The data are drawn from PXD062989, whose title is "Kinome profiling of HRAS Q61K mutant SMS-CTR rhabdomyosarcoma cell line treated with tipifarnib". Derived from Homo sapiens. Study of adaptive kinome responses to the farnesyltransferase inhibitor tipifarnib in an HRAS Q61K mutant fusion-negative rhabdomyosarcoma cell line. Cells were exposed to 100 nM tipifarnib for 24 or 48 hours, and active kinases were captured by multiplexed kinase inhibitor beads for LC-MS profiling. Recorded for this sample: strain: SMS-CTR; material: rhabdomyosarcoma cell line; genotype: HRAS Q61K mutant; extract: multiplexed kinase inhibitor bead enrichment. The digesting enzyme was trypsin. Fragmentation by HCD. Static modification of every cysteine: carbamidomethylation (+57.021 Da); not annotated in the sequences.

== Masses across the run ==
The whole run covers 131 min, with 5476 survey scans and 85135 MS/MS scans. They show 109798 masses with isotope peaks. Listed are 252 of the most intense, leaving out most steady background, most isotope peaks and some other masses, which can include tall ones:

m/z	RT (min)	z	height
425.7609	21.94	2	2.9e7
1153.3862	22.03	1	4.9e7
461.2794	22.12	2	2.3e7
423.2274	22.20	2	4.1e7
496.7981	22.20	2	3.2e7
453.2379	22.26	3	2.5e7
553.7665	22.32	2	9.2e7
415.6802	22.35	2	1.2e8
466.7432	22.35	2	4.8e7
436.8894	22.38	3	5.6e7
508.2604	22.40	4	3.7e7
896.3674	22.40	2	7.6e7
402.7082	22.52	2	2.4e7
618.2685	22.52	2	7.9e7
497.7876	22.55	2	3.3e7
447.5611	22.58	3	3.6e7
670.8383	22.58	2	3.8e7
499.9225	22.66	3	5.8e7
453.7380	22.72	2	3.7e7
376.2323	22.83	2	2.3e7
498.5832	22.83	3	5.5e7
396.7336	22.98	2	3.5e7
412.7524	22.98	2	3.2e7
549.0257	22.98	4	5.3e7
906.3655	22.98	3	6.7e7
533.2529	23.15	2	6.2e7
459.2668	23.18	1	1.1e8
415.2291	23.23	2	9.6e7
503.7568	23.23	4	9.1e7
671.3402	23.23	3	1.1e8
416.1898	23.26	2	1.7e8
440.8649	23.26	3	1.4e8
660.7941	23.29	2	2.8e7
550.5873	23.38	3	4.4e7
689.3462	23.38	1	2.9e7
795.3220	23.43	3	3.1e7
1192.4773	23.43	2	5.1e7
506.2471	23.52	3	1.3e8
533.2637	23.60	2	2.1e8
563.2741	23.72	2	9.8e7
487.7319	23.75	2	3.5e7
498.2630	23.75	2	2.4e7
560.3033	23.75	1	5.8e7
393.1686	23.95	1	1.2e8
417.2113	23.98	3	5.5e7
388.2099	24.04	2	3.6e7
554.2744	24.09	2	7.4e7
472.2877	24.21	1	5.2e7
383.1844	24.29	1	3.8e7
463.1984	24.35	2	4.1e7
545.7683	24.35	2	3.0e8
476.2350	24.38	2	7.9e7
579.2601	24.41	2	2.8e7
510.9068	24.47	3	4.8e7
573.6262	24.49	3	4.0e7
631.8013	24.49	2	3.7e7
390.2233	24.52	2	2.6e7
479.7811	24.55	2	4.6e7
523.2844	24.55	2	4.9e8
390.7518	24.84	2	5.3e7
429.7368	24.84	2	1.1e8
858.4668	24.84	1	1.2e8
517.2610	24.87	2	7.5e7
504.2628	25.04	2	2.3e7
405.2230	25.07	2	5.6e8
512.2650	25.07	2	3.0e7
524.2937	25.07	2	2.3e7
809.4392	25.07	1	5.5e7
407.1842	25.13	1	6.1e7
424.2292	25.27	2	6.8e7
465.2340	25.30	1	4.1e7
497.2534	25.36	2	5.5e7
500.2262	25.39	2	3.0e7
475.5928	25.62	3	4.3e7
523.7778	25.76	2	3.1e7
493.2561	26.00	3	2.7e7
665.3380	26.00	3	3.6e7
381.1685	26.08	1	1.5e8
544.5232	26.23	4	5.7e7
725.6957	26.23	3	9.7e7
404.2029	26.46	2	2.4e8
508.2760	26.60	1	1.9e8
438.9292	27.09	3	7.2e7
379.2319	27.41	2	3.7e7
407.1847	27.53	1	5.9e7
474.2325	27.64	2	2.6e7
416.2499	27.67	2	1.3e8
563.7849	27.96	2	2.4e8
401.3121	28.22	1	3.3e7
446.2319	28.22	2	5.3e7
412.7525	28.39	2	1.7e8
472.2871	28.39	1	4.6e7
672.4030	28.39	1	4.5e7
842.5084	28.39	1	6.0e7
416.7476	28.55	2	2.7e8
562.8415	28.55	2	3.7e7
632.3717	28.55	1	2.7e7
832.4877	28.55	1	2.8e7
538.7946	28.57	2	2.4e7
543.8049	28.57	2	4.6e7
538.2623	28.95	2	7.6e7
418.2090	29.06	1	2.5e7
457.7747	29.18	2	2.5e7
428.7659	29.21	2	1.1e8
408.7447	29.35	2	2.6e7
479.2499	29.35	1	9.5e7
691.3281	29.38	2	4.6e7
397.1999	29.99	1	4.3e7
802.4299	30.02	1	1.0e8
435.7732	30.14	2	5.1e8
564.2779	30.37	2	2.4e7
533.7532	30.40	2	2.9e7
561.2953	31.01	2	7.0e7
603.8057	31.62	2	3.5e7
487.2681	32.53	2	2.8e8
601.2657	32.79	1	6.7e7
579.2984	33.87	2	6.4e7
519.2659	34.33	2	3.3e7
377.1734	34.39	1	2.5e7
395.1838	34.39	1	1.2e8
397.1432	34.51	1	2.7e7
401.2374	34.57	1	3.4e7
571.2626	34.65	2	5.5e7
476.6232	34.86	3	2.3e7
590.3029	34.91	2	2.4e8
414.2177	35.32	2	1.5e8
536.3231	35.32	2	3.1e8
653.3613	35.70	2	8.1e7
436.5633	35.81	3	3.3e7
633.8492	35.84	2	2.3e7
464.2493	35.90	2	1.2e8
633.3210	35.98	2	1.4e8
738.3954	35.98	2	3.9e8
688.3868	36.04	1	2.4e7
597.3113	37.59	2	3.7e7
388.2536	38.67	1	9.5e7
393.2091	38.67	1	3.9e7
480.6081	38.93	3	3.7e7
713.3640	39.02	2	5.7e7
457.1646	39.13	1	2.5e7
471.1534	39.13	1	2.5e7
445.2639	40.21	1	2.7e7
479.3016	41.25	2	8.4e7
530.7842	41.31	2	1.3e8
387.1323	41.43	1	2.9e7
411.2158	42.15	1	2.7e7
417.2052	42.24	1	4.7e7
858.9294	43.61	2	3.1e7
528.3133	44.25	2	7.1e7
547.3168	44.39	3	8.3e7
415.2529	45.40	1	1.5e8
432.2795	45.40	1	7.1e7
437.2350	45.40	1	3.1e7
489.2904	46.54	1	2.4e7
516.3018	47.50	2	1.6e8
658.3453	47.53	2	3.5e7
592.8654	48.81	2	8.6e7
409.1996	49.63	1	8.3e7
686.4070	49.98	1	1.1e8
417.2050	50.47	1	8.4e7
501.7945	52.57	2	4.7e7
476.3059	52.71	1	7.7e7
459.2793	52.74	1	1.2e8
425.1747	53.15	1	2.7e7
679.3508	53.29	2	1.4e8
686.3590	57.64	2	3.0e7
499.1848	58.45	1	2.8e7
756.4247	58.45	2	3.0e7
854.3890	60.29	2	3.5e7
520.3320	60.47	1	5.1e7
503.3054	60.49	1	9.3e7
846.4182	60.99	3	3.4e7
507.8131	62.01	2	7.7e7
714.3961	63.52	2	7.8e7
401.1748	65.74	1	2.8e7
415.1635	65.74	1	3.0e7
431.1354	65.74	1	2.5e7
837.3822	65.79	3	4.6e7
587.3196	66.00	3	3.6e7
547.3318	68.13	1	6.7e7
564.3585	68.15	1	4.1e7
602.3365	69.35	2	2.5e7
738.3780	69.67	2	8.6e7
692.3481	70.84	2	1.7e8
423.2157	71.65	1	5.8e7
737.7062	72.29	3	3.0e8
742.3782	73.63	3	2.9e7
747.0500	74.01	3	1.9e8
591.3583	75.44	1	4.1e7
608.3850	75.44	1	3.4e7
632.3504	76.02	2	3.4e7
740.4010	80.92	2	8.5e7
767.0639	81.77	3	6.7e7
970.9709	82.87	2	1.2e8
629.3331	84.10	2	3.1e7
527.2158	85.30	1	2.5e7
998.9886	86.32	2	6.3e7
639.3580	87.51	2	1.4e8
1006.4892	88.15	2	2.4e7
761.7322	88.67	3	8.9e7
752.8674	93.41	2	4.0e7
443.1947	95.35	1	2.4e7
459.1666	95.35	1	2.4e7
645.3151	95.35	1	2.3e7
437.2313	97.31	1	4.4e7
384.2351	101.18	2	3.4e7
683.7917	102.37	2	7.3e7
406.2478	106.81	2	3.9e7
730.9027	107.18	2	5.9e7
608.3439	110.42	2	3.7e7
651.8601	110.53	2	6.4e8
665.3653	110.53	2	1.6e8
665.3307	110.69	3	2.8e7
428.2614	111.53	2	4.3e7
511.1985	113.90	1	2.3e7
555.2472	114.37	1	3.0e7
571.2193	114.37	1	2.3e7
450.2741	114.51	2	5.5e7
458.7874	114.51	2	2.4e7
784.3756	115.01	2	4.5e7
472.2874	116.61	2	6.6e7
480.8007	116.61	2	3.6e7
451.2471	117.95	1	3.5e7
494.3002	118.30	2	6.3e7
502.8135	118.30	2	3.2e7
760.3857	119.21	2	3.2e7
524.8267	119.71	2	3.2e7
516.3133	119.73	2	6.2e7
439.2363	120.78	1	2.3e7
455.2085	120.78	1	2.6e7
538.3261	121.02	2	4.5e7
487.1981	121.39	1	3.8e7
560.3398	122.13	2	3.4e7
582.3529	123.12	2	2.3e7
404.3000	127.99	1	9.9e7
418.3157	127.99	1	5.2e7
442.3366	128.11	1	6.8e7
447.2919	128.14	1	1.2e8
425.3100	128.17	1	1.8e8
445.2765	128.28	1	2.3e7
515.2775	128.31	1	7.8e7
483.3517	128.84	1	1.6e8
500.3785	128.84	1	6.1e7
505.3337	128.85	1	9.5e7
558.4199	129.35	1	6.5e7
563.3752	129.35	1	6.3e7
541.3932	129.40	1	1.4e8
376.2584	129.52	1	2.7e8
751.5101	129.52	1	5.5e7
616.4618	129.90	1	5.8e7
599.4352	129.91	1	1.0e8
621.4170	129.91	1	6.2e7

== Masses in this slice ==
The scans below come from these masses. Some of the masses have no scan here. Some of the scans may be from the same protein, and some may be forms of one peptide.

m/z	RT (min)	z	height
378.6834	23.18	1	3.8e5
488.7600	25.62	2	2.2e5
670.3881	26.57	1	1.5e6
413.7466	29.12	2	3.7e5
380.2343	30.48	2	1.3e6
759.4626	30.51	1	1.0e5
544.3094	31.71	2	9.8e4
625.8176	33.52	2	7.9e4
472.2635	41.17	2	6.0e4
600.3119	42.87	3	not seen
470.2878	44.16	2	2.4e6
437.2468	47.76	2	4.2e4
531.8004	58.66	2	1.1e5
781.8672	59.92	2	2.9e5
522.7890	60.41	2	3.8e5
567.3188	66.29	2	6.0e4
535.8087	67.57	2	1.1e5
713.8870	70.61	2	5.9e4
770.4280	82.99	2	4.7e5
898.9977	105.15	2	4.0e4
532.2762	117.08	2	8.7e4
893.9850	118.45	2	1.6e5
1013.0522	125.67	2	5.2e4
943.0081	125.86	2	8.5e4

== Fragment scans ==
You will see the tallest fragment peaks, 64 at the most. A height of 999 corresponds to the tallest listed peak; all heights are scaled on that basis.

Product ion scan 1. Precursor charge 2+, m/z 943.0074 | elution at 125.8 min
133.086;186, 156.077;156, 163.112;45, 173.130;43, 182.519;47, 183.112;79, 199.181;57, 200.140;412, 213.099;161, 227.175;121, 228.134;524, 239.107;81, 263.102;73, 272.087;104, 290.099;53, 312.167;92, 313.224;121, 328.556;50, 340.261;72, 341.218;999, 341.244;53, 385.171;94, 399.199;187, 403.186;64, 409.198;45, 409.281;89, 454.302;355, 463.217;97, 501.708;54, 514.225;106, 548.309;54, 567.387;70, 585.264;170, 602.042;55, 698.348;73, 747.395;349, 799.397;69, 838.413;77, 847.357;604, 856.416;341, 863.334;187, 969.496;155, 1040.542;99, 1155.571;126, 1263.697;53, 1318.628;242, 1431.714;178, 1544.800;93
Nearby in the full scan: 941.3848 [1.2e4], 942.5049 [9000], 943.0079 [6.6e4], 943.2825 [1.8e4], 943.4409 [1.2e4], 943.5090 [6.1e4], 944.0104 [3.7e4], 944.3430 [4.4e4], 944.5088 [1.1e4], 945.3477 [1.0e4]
Potential peptides: {"NLLILYDAIGTLADSVGH": 0.99}
From: Transportin-1 (TNPO1, Q92973) (or a close relative)
Marked peaks: 156.077 [y1], 213.099 [y2], 312.167 [y3], 399.199 [y4], 514.225 [y5], 585.264 [y6], 698.348 [y7], 799.397 [y8], 856.416 [y9], 969.496 [y10], 1040.542 [y11], 1155.571 [y12], 1318.628 [y13], 1431.714 [y14], 1544.800 [y15], 228.134 [b2], 341.218 [b3], 454.302 [b4], 567.387 [b5], 838.413 [y9-H2O], 200.140 [a2], 313.224 [a3], 199.181 [int(LL-CO)], 227.175 [int(LL)], 340.261 [int(LLI)], 463.217 [int(LYDA)]

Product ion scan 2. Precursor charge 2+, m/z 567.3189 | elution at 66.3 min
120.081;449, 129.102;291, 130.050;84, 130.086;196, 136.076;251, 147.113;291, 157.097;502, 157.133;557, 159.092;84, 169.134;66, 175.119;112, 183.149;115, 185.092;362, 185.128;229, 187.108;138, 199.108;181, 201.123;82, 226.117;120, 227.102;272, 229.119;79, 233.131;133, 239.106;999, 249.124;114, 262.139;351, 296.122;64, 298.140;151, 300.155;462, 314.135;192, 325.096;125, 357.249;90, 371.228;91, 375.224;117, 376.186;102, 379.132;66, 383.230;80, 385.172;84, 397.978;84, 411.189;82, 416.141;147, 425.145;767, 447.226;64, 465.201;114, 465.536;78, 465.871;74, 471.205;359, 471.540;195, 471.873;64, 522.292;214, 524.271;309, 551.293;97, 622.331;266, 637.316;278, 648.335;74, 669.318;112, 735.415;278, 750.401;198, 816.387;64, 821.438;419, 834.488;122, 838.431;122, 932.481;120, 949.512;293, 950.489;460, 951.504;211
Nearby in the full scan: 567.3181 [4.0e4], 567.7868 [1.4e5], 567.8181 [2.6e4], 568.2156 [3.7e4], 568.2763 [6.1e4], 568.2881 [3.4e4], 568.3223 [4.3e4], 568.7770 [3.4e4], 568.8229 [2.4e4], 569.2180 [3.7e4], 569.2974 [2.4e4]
Potential peptides: {"ALDVLANVYR": 0.99}
From: Transportin-1 (TNPO1, Q92973)
Marked peaks: 175.119 [y1], 551.293 [y4], 622.331 [y5], 735.415 [y6], 834.488 [y7], 949.512 [y8], 185.128 [b2], 300.155 [b3], 932.481 [y8-NH3], 157.133 [a2], 136.076 [imm. Y]

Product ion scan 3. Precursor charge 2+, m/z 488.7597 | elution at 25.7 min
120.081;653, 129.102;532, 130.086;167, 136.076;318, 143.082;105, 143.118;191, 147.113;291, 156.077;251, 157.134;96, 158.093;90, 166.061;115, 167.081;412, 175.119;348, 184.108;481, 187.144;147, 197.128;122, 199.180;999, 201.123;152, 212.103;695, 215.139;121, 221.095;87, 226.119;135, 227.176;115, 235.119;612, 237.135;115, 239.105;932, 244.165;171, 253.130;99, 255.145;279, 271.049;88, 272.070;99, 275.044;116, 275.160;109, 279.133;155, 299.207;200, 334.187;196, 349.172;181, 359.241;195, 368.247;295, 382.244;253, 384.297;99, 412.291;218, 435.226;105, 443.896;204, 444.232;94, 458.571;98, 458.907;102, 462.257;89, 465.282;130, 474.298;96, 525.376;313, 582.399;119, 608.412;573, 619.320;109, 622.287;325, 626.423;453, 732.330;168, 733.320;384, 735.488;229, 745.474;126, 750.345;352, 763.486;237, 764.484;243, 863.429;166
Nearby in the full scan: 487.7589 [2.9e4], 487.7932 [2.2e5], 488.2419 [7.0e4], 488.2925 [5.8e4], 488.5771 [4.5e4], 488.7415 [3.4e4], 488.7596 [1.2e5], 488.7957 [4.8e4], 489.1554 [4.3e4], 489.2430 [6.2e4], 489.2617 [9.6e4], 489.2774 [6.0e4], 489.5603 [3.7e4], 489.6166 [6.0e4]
Potential peptides: {"LIQCLSDK": 0.99}
From: Transportin-1 (TNPO1, Q92973) (or a close relative)
Marked peaks: 147.113 [y1], 349.172 [y3], 462.257 [y4], 622.287 [y5], 750.345 [y6], 863.429 [y7], 227.176 [b2], 129.102 [y1-H2O], 130.086 [y1-NH3], 732.330 [y6-H2O], 733.320 [y6-NH3], 199.180 [a2]

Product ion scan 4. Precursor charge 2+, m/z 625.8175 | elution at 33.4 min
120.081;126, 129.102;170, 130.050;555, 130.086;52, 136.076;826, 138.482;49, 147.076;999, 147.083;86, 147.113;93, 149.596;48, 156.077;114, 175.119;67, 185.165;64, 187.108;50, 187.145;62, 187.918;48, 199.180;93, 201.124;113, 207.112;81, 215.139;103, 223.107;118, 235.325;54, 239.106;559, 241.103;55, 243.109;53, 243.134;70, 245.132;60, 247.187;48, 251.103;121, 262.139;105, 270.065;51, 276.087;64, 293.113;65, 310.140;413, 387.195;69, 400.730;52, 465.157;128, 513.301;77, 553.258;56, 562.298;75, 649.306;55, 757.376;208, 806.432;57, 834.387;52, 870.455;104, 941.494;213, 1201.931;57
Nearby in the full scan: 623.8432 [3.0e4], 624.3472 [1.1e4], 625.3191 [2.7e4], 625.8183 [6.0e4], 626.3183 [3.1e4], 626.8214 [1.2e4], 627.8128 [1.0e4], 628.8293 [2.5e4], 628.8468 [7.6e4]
Potential peptides: {"KLEAAEDIAYQ": 0.99}
From: Prohibitin 1 (PHB1, P35232)
Marked peaks: 147.076 [y1], 310.140 [y2], 513.301 [b5], 757.376 [b7], 870.455 [b8], 941.494 [b9], 130.050 [y1-NH3], 293.113 [y2-NH3], 215.139 [int(LE-CO)], 243.134 [int(LE)], 136.076 [imm. Y]

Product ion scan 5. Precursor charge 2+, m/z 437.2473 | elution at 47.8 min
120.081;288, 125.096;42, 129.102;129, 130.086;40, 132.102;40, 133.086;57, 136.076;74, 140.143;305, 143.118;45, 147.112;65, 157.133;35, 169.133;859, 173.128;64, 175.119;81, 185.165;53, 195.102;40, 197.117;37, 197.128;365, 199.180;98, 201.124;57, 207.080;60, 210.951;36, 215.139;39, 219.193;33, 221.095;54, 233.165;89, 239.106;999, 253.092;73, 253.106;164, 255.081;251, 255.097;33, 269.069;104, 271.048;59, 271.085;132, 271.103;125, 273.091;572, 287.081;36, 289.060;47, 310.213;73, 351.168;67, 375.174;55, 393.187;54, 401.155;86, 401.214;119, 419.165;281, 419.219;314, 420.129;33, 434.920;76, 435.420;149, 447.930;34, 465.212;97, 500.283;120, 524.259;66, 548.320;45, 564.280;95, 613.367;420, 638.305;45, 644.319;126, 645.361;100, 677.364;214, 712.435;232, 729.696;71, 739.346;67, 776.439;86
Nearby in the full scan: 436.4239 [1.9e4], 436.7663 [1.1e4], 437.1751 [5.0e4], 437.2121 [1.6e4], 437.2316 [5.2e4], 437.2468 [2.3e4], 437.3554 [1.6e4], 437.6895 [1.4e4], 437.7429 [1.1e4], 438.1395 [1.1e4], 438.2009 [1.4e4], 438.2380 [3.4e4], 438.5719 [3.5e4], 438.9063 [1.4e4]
Potential peptides: {"PVLVNGM(+15.99)K": 0.99}
From: Transportin-1 (TNPO1, Q92973)
Marked peaks: 147.112 [y1], 351.168 [y3], 465.212 [y4], 564.280 [y5], 677.364 [y6], 776.439 [y7], 197.128 [b2], 310.213 [b3], 129.102 [y1-H2O], 130.086 [y1-NH3], 401.214 [y4-CH4SO], 500.283 [y5-CH4SO], 613.367 [y6-CH4SO], 712.435 [y7-CH4SO], 169.133 [a2]

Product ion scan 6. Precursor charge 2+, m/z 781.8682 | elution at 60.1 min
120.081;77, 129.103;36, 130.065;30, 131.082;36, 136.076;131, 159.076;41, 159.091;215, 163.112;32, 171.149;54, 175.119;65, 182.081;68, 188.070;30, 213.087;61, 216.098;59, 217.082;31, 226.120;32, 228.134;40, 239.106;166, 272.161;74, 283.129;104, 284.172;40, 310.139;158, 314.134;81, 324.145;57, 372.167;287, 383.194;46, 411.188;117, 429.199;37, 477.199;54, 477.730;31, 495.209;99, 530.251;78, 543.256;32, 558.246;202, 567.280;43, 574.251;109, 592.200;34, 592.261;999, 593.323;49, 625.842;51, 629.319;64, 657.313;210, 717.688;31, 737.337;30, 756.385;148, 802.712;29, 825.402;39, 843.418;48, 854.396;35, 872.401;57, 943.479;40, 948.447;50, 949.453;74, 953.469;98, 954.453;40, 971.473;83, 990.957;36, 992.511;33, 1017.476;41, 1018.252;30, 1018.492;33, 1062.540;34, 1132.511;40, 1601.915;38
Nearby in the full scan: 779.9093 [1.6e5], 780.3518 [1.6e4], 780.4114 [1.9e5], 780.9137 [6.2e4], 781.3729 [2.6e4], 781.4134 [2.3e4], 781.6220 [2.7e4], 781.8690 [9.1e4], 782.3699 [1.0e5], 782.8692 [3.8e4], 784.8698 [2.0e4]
Potential peptides: {"YAHWVVSQPPDTY": 0.99}
From: Transportin-1 (TNPO1, Q92973)
Marked peaks: 182.081 [y1], 283.129 [y2], 495.209 [y4], 592.261 [y5], 372.167 [b3], 558.246 [b4], 657.313 [b5], 756.385 [b6], 843.418 [b7], 971.473 [b8], 477.199 [y4-H2O], 574.251 [y5-H2O], 825.402 [b7-H2O], 953.469 [b8-H2O], 954.453 [b8-NH3], 477.730 [b8-NH3 2+], 530.251 [a4], 629.319 [a5], 943.479 [a8], 213.087 [int(PD)], 216.098 [int(SQ)], 217.082 [int(DT)], 226.120 [int(QP)], 310.139 [int(PPD)], 314.134 [int(PDT)], 324.145 [int(HW)], 411.188 [int(PPDT)], 136.076 [imm. Y], 159.091 [imm. W]

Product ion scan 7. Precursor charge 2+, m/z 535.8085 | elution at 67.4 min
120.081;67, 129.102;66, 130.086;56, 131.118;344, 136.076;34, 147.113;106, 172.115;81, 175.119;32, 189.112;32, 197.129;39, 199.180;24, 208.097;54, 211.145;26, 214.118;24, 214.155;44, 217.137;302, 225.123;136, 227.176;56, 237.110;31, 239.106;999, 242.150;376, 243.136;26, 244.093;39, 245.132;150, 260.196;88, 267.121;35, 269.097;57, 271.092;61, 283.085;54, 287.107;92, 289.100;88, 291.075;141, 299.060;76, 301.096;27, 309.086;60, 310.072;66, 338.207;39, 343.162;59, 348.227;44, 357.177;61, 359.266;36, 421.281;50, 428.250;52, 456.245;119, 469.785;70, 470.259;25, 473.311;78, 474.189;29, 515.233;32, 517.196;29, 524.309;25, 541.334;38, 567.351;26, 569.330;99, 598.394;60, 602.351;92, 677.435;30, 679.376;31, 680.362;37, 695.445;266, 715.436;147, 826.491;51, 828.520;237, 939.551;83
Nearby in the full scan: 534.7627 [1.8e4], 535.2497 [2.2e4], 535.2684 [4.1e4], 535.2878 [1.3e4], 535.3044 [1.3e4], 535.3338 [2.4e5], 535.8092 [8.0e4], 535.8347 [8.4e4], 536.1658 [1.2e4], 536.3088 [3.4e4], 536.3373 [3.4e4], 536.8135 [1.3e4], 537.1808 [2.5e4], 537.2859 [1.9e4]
Potential peptides: {"MLMPPLIQK": 0.95}
From: Transportin-1 (TNPO1, Q92973)
Marked peaks: 147.113 [y1], 598.394 [y5], 695.445 [y6], 348.227 [y6 2+], 826.491 [y7], 245.132 [b2], 129.102 [y1-H2O], 130.086 [y1-NH3], 217.137 [a2]

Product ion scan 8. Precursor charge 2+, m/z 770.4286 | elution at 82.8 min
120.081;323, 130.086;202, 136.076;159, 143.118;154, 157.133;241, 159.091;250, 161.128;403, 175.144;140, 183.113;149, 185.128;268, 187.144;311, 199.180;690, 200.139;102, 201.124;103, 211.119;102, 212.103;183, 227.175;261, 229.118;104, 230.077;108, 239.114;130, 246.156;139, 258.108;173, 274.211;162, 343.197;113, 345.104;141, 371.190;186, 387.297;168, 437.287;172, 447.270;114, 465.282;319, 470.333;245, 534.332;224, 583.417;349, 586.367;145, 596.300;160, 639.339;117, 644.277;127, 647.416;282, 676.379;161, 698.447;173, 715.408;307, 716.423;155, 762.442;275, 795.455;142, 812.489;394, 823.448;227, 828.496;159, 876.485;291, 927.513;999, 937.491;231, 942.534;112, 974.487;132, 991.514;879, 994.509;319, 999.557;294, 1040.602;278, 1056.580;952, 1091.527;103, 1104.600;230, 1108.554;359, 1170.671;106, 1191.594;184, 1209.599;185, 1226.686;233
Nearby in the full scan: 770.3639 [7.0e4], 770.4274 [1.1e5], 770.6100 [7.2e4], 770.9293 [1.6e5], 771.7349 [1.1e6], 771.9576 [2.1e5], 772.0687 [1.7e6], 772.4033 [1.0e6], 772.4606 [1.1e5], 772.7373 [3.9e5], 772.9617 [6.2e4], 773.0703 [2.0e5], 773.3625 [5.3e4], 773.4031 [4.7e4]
Potential peptides: {"LAEGLGGNIEQLVAR": 0.99}
From: Transportin-1 (TNPO1, Q92973)
Marked peaks: 246.156 [y2], 586.367 [y5], 715.408 [y6], 828.496 [y7], 942.534 [y8], 999.557 [y9], 1056.580 [y10], 1226.686 [y12], 185.128 [b2], 371.190 [b4], 157.133 [a2], 343.197 [a4]

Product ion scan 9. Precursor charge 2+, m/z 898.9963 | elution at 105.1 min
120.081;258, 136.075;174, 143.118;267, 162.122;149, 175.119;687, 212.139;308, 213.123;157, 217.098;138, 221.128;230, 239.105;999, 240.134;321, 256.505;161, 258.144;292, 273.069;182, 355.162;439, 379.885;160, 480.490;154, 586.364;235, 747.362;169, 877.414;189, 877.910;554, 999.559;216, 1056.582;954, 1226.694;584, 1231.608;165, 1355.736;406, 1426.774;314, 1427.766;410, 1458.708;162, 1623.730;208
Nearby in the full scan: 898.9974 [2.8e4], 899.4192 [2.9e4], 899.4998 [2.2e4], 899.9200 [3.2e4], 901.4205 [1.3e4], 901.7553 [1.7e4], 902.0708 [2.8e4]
Compared with scan 8, this peptide measures about 257.14 Da heavier. Recurring here: scan 8's y5, y9, y10 and y12.
Potential peptides: {"LSGLAEGLGGNIEQLVAR": 0.90}
From: Transportin-1 (TNPO1, Q92973)
Marked peaks: 175.119 [y1], 586.364 [y5], 999.559 [y9], 1056.582 [y10], 1226.694 [y12], 1355.736 [y13], 1426.774 [y14], 258.144 [b3], 240.134 [b3-H2O], 1427.766 [y14 isotope]

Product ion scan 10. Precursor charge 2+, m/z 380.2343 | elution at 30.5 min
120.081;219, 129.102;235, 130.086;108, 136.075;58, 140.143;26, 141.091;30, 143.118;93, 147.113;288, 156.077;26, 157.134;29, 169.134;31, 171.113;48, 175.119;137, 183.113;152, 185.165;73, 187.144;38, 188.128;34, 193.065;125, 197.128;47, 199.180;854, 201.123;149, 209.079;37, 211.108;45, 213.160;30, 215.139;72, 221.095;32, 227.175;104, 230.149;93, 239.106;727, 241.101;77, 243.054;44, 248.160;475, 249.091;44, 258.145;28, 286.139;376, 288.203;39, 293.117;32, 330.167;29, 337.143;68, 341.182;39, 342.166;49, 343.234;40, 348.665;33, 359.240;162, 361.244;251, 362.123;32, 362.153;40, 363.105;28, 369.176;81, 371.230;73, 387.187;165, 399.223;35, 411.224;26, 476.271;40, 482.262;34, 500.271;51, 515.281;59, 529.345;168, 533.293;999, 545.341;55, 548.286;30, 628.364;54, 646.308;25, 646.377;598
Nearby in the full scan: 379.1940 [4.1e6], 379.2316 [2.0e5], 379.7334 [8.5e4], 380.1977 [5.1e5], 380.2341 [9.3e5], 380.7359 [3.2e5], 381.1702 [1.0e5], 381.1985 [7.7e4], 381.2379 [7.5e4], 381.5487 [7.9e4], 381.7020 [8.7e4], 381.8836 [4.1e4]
Potential peptides: {"LLGDLTK": 0.99}
From: Transportin-1 (TNPO1, Q92973) (or a close relative)
Marked peaks: 147.113 [y1], 248.160 [y2], 361.244 [y3], 476.271 [y4], 533.293 [y5], 646.377 [y6], 227.175 [b2], 399.223 [b4], 129.102 [y1-H2O], 130.086 [y1-NH3], 230.149 [y2-H2O], 343.234 [y3-H2O], 515.281 [y5-H2O], 258.145 [y5-H2O 2+], 628.364 [y6-H2O], 199.180 [a2], 371.230 [precursor-H2O 2+], 143.118 [int(LG-CO)], 171.113 [int(LG)], 187.144 [int(LT-CO)], 197.128 [int(LT-H2O)], 215.139 [int(LT)], 286.139 [int(LGD)], 330.167 [int(DLT)], 387.187 [int(GDLT)]

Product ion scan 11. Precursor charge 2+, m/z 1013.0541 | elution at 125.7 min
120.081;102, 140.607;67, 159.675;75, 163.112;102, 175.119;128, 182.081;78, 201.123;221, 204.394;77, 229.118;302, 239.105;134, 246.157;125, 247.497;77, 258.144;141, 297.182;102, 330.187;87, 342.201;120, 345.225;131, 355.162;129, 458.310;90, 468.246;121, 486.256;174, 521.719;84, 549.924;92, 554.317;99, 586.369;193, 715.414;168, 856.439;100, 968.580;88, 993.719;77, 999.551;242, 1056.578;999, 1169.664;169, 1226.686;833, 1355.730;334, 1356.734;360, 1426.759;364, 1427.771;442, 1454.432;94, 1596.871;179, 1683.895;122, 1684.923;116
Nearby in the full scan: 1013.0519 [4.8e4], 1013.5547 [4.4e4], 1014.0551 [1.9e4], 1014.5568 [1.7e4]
Relative to scan 9, the neutral mass is about 228.12 Da heavier. Recurring here: scan 9's y1, y5, y9, y10, y12, y13 and y14. Moved by the same mass: that scan's b3 to 486.256 (b5 here).
Potential peptides: {"DLLSGLAEGLGGNIEQLVAR": 0.99}
From: Transportin-1 (TNPO1, Q92973)
Marked peaks: 175.119 [y1], 246.157 [y2], 345.225 [y3], 458.310 [y4], 586.369 [y5], 715.414 [y6], 999.551 [y9], 1056.578 [y10], 1169.664 [y11], 1226.686 [y12], 1355.730 [y13], 1426.759 [y14], 1596.871 [y16], 1683.895 [y17], 229.118 [b2], 342.201 [b3], 486.256 [b5], 856.439 [b9], 468.246 [b5-H2O], 201.123 [a2], 258.144 [int(LSG)], 1356.734 [y13 isotope], 1427.771 [y14 isotope]

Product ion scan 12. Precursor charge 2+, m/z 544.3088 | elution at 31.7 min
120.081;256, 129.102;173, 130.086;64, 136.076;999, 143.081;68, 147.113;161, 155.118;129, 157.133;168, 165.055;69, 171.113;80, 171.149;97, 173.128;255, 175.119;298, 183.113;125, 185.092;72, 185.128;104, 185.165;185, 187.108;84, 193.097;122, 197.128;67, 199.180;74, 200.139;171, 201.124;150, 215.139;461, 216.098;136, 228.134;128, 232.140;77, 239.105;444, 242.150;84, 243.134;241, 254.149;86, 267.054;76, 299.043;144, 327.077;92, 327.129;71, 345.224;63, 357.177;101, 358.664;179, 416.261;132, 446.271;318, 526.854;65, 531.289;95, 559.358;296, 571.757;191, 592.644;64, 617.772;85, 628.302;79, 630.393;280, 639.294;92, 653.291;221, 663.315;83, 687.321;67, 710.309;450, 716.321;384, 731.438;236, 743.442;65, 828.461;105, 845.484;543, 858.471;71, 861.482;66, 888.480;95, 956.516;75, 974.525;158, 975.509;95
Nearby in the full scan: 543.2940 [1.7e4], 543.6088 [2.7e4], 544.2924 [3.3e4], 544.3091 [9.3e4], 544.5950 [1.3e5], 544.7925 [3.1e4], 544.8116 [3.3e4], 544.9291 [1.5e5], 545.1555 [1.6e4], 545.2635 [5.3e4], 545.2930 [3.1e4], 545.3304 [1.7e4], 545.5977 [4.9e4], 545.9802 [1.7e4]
Potential peptides: {"LENTAITIGR": 0.99}
From: Transportin-1 (TNPO1, Q92973)
Marked peaks: 175.119 [y1], 232.140 [y2], 345.224 [y3], 446.271 [y4], 559.358 [y5], 630.393 [y6], 731.438 [y7], 845.484 [y8], 974.525 [y9], 243.134 [b2], 357.177 [b3], 828.461 [y8-NH3], 956.516 [y9-H2O], 215.139 [a2]

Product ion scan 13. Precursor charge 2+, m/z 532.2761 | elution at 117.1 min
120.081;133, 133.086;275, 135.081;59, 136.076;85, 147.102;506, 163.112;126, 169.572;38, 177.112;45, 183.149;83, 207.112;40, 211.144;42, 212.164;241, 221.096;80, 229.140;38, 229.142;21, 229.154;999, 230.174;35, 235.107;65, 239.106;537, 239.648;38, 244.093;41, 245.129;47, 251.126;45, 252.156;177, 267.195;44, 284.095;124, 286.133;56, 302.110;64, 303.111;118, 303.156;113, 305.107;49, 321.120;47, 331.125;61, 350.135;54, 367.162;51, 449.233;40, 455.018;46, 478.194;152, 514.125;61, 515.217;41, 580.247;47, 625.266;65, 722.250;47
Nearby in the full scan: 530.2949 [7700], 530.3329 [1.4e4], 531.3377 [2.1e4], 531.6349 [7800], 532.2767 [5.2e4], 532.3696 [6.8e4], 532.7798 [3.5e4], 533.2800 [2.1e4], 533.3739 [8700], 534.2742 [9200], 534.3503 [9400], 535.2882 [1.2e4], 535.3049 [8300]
Potential peptides: {"FSDQFPLPL": 0.99}
From: Transportin-1 (TNPO1, Q92973)
Marked peaks: 229.154 [y2], 235.107 [b2], 350.135 [b3], 478.194 [b4], 625.266 [b5], 211.144 [y2-H2O], 207.112 [a2], 331.125 [int(SDQ)], 120.081 [imm. F]

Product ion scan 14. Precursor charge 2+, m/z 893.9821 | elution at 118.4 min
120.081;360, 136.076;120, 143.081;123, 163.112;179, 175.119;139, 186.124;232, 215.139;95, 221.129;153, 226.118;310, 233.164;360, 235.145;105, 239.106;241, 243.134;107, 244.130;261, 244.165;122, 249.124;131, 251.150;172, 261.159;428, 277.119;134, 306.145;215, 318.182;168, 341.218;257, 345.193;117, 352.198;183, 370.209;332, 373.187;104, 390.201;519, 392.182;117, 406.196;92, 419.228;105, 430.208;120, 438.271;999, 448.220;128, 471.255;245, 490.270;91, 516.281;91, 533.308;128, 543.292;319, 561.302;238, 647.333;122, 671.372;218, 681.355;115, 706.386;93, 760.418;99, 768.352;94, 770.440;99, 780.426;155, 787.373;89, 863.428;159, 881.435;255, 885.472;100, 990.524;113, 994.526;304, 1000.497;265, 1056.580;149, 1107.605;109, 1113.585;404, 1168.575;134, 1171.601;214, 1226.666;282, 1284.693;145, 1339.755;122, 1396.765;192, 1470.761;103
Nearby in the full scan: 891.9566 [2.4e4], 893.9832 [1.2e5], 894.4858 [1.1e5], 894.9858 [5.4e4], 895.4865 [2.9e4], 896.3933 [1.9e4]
Potential peptides: {"AATFGLILDDVSLTHLT": 0.99}
From: Prohibitin 1 (PHB1, P35232)
Marked peaks: 370.209 [y3], 471.255 [y4], 671.372 [y6], 770.440 [y7], 885.472 [y8], 1000.497 [y9], 1113.585 [y10], 1226.666 [y11], 1339.755 [y12], 1396.765 [y13], 143.081 [b2], 244.130 [b3], 448.220 [b5], 561.302 [b6], 215.139 [y2-H2O], 352.198 [y3-H2O], 226.118 [b3-H2O], 373.187 [b4-H2O], 430.208 [b5-H2O], 543.292 [b6-H2O], 533.308 [a6], 306.145 [int(TFG)], 318.182 [int(FGL)], 419.228 [int(TFGL)], 120.081 [imm. F]

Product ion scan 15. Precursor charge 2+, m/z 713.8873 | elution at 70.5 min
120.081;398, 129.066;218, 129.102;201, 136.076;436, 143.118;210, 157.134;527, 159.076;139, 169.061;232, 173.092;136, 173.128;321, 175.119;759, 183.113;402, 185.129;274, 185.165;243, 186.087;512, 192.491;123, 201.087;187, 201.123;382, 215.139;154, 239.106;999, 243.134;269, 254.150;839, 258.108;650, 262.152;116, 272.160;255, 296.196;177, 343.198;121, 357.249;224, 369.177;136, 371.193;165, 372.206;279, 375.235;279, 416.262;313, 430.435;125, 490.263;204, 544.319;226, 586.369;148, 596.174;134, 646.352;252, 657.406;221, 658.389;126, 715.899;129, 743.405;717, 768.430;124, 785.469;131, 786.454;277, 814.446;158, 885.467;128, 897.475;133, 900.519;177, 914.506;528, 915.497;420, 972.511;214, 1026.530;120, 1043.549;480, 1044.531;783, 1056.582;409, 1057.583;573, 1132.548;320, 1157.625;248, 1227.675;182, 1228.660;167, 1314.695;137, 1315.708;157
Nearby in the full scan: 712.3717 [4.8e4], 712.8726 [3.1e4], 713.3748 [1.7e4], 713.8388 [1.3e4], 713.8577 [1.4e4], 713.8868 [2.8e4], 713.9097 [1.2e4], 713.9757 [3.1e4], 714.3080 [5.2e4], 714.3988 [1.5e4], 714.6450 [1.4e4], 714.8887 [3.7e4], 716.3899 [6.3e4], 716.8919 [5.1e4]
Against scan 8, the neutral mass is about 113.08 Da lighter. Recurring here: that scan's y5 and y10. Shifted by that mass: scan 8's b4 to 258.108 (b3 here).
Potential peptides: {"AEGLGGNIEQLVAR": 0.70}
From: Transportin-1 (TNPO1, Q92973), if the peptide is right
Marked peaks: 175.119 [y1], 586.369 [y5], 1056.582 [y10], 201.087 [b2], 258.108 [b3], 371.193 [b4], 173.092 [a2], 343.198 [a4]

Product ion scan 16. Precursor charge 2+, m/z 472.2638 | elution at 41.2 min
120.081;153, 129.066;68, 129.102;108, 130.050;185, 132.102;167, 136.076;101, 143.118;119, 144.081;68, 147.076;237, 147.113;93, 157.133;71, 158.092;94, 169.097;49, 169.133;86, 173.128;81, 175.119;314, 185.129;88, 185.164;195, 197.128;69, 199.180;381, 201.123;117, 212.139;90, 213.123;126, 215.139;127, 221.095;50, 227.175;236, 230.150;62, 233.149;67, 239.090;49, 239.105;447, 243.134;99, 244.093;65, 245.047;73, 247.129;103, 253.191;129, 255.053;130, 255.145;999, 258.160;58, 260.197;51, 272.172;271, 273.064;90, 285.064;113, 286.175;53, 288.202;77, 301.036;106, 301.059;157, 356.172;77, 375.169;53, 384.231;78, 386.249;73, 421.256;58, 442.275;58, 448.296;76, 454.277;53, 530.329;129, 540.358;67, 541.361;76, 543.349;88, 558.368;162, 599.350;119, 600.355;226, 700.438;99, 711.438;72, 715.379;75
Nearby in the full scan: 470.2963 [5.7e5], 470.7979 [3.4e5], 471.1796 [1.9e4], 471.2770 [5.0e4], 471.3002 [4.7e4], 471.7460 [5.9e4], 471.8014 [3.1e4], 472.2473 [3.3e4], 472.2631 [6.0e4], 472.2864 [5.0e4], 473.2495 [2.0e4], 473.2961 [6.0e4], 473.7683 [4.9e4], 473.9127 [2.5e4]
Potential peptides: {"AGDGLIELR": 0.70}
From: Prohibitin 1 (PHB1, P35232), if the peptide is right
Marked peaks: 175.119 [y1], 288.202 [y2], 530.329 [y4], 700.438 [y6], 129.066 [b2], 244.093 [b3], 158.092 [y1-NH3]

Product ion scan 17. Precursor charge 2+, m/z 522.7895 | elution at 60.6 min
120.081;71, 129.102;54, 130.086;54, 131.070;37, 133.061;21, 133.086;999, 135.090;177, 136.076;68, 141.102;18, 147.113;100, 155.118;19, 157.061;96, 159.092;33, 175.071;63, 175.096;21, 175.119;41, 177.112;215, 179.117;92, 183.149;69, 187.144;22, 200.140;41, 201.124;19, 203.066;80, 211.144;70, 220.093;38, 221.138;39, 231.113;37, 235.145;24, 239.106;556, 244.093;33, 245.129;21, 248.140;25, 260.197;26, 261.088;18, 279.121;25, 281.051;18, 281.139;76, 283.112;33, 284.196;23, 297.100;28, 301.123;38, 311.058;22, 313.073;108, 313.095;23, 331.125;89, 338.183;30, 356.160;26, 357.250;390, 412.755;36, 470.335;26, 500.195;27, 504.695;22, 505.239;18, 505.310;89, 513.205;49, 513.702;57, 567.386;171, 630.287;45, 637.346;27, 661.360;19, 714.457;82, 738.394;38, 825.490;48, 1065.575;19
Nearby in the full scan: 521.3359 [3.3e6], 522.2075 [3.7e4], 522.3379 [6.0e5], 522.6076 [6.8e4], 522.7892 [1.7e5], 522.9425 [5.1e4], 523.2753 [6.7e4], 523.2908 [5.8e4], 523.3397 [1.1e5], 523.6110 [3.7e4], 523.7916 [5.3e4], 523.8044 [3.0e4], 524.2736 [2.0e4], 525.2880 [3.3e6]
Potential peptides: {"SDQFPLPLK": 0.99}
From: Transportin-1 (TNPO1, Q92973)
Marked peaks: 147.113 [y1], 260.197 [y2], 357.250 [y3], 470.335 [y4], 567.386 [y5], 284.196 [y5 2+], 714.457 [y6], 203.066 [b2], 331.125 [b3], 129.102 [y1-H2O], 130.086 [y1-NH3], 825.490 [y7-NH3], 175.071 [a2], 120.081 [imm. F]

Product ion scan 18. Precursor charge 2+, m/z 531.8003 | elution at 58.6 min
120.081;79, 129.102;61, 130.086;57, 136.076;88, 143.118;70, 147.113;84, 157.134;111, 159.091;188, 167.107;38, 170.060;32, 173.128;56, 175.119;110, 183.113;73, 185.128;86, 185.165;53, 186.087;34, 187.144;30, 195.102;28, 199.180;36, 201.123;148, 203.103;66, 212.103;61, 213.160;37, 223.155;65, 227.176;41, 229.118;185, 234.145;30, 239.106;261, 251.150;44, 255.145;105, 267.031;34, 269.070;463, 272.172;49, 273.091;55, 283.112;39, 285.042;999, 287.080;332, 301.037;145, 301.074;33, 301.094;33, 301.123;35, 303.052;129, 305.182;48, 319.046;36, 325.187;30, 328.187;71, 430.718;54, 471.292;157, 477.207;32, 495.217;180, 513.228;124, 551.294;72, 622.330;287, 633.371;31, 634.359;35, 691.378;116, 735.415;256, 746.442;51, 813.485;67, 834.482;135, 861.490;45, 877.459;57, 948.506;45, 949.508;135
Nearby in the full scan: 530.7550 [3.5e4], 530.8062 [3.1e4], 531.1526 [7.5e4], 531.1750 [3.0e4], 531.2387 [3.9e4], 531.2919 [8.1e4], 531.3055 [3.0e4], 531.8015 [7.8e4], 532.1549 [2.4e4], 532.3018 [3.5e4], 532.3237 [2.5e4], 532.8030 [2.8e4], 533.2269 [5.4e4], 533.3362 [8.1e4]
Against scan 2, this peptide measures about 71.04 Da lighter. The peaks in common include scan 2's y1, y4, y5, y6, y7 and y8. Moved by the same mass: scan 2's b3 to 229.118 (b2 here).
Potential peptides: {"LDVLANVYR": 0.99}
From: Transportin-1 (TNPO1, Q92973)
Marked peaks: 175.119 [y1], 551.294 [y4], 622.330 [y5], 735.415 [y6], 834.482 [y7], 949.508 [y8], 229.118 [b2], 328.187 [b3], 201.123 [a2], 136.076 [imm. Y]

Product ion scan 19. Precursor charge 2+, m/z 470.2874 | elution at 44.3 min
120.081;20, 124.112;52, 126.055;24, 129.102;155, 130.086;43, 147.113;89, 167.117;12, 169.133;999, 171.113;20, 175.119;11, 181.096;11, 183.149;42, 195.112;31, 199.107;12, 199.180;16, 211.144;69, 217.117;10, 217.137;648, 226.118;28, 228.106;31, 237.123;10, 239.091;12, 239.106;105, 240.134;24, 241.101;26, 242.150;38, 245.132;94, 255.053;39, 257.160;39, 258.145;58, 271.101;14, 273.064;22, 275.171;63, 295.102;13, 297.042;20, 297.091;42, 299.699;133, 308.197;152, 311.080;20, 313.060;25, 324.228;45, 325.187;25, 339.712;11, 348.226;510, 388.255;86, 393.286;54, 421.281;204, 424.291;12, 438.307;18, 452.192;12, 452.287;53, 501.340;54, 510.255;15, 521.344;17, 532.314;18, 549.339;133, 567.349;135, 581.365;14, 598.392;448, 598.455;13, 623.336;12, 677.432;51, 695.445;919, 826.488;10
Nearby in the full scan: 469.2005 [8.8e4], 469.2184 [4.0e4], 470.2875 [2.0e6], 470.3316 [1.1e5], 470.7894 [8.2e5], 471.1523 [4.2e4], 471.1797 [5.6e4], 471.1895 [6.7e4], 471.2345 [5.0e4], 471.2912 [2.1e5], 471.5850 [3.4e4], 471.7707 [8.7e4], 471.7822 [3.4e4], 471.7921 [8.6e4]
Against scan 7, the neutral mass is about 131.04 Da lighter. Shared peaks include scan 7's y1, y5, y6, y6 2+ and y7.
Potential peptides: {"LMPPLIQK": 0.99}
From: Transportin-1 (TNPO1, Q92973) (or a close relative)
Marked peaks: 147.113 [y1], 275.171 [y2], 388.255 [y3], 501.340 [y4], 598.392 [y5], 299.699 [y5 2+], 695.445 [y6], 348.226 [y6 2+], 826.488 [y7], 245.132 [b2], 129.102 [y1-H2O], 130.086 [y1-NH3], 257.160 [y2-H2O], 258.145 [y2-NH3], 581.365 [y5-NH3], 339.712 [y6-NH3 2+], 217.137 [a2], 167.117 [int(PP-CO)], 183.149 [int(PL-CO)], 195.112 [int(PP)], 211.144 [int(PL)], 242.150 [int(IQ)], 308.197 [int(PPL)], 324.228 [int(PLI)], 421.281 [int(PPLI)], 452.287 [int(PLIQ)], 549.339 [int(PPLIQ)]

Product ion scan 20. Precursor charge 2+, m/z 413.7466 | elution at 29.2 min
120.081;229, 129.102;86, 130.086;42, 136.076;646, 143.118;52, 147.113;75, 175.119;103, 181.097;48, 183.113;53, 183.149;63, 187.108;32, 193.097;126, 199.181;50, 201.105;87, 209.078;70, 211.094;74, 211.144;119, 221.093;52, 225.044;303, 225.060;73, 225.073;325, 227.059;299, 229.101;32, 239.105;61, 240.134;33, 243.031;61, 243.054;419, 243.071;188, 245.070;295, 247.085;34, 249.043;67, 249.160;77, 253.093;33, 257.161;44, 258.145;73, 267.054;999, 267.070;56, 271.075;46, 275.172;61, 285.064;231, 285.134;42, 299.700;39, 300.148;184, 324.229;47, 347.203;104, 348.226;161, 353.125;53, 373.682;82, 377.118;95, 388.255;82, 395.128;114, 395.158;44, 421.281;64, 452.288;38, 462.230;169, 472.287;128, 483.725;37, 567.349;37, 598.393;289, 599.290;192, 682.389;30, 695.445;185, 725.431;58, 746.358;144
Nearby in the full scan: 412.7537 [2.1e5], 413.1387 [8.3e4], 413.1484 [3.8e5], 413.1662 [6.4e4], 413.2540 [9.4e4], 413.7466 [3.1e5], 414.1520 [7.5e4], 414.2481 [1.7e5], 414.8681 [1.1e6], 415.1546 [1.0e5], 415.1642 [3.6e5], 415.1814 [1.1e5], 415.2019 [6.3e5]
Compared with scan 19, this peptide measures about 113.08 Da lighter. Shared peaks include scan 19's y1, y2, y3, y5, y5 2+, y6 and y6 2+.
Potential peptides: {"MPPLIQK": 0.75}
From: Transportin-1 (TNPO1, Q92973) (or a close relative), if the peptide is right
Marked peaks: 147.113 [y1], 275.172 [y2], 388.255 [y3], 598.393 [y5], 299.700 [y5 2+], 695.445 [y6], 348.226 [y6 2+], 229.101 [b2], 129.102 [y1-H2O], 130.086 [y1-NH3], 257.161 [y2-H2O], 258.145 [y2-NH3], 201.105 [a2]

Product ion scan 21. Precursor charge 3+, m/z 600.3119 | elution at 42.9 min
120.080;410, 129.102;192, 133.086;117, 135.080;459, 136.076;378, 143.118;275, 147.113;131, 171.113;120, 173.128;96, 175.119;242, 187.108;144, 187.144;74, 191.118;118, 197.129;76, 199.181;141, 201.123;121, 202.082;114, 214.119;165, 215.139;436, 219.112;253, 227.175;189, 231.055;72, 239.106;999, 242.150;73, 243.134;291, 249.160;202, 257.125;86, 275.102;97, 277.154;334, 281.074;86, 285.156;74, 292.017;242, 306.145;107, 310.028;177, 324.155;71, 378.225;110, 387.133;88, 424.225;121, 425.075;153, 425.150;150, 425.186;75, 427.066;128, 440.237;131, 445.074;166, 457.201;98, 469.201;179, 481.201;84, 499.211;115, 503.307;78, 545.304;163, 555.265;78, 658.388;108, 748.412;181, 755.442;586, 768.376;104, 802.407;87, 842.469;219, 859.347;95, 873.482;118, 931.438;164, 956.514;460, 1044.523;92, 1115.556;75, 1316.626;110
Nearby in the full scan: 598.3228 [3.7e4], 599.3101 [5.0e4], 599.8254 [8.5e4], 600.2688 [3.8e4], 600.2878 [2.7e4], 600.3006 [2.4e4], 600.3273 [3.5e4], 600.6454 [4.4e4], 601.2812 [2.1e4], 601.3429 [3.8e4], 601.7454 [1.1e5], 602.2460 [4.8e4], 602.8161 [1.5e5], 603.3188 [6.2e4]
Potential peptides: {"VAGGVVNSALYNVDAGHR": 0.99}
From: Prohibitin 1 (PHB1, P35232)
Marked peaks: 175.119 [y1], 440.237 [y4], 555.265 [y5], 768.376 [y7], 931.438 [y8], 1044.523 [y9], 1115.556 [y10], 1316.626 [y12], 171.113 [b2], 285.156 [b4], 143.118 [a2], 136.076 [imm. Y]

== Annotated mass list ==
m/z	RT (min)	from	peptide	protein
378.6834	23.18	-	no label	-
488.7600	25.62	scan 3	LIQCLSDK	TNPO1 (or a close relative)
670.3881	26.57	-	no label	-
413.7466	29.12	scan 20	MPPLIQK (uncertain)	TNPO1 (or a close relative), if the peptide is right
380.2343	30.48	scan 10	LLGDLTK	TNPO1 (or a close relative)
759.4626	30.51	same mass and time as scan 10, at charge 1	LLGDLTK	TNPO1 (or a close relative)
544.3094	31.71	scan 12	LENTAITIGR	TNPO1
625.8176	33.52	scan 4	KLEAAEDIAYQ	PHB1
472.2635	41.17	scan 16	AGDGLIELR (uncertain)	PHB1, if the peptide is right
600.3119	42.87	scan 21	VAGGVVNSALYNVDAGHR	PHB1
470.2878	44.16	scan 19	LMPPLIQK	TNPO1 (or a close relative)
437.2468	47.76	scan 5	PVLVNGM(+15.99)K	TNPO1
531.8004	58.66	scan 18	LDVLANVYR	TNPO1
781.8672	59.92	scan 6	YAHWVVSQPPDTY	TNPO1
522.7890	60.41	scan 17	SDQFPLPLK	TNPO1
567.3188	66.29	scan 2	ALDVLANVYR	TNPO1
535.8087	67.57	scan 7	MLMPPLIQK	TNPO1
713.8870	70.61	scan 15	AEGLGGNIEQLVAR (uncertain)	TNPO1, if the peptide is right
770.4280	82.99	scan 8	LAEGLGGNIEQLVAR	TNPO1
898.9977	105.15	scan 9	LSGLAEGLGGNIEQLVAR	TNPO1
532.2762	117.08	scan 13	FSDQFPLPL	TNPO1
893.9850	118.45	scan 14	AATFGLILDDVSLTHLT	PHB1
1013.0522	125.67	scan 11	DLLSGLAEGLGGNIEQLVAR	TNPO1
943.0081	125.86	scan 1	NLLILYDAIGTLADSVGH	TNPO1 (or a close relative)

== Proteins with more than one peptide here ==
- Scans 1, 2, 3, 5, 6, 7, 8, 9, 10, 11, 12, 13, 17, 18 and 19: 15 peptides of Transportin-1 (TNPO1, Q92973). These scans cover residues 310-317, 390-399, 451-458, 473-485, 545-562, 572-580, 654-673, 698-704, 776-785 and 880-889 of its 898 residues. 4 of the peptides could also come from a close relative. Scans 15 and 20 may belong here too.
- Scans 4, 14 and 21: 3 peptides of Prohibitin 1 (PHB1, P35232). These scans cover residues 18-35, 158-174 and 240-250 of its 272 residues. Scan 16 may belong here too.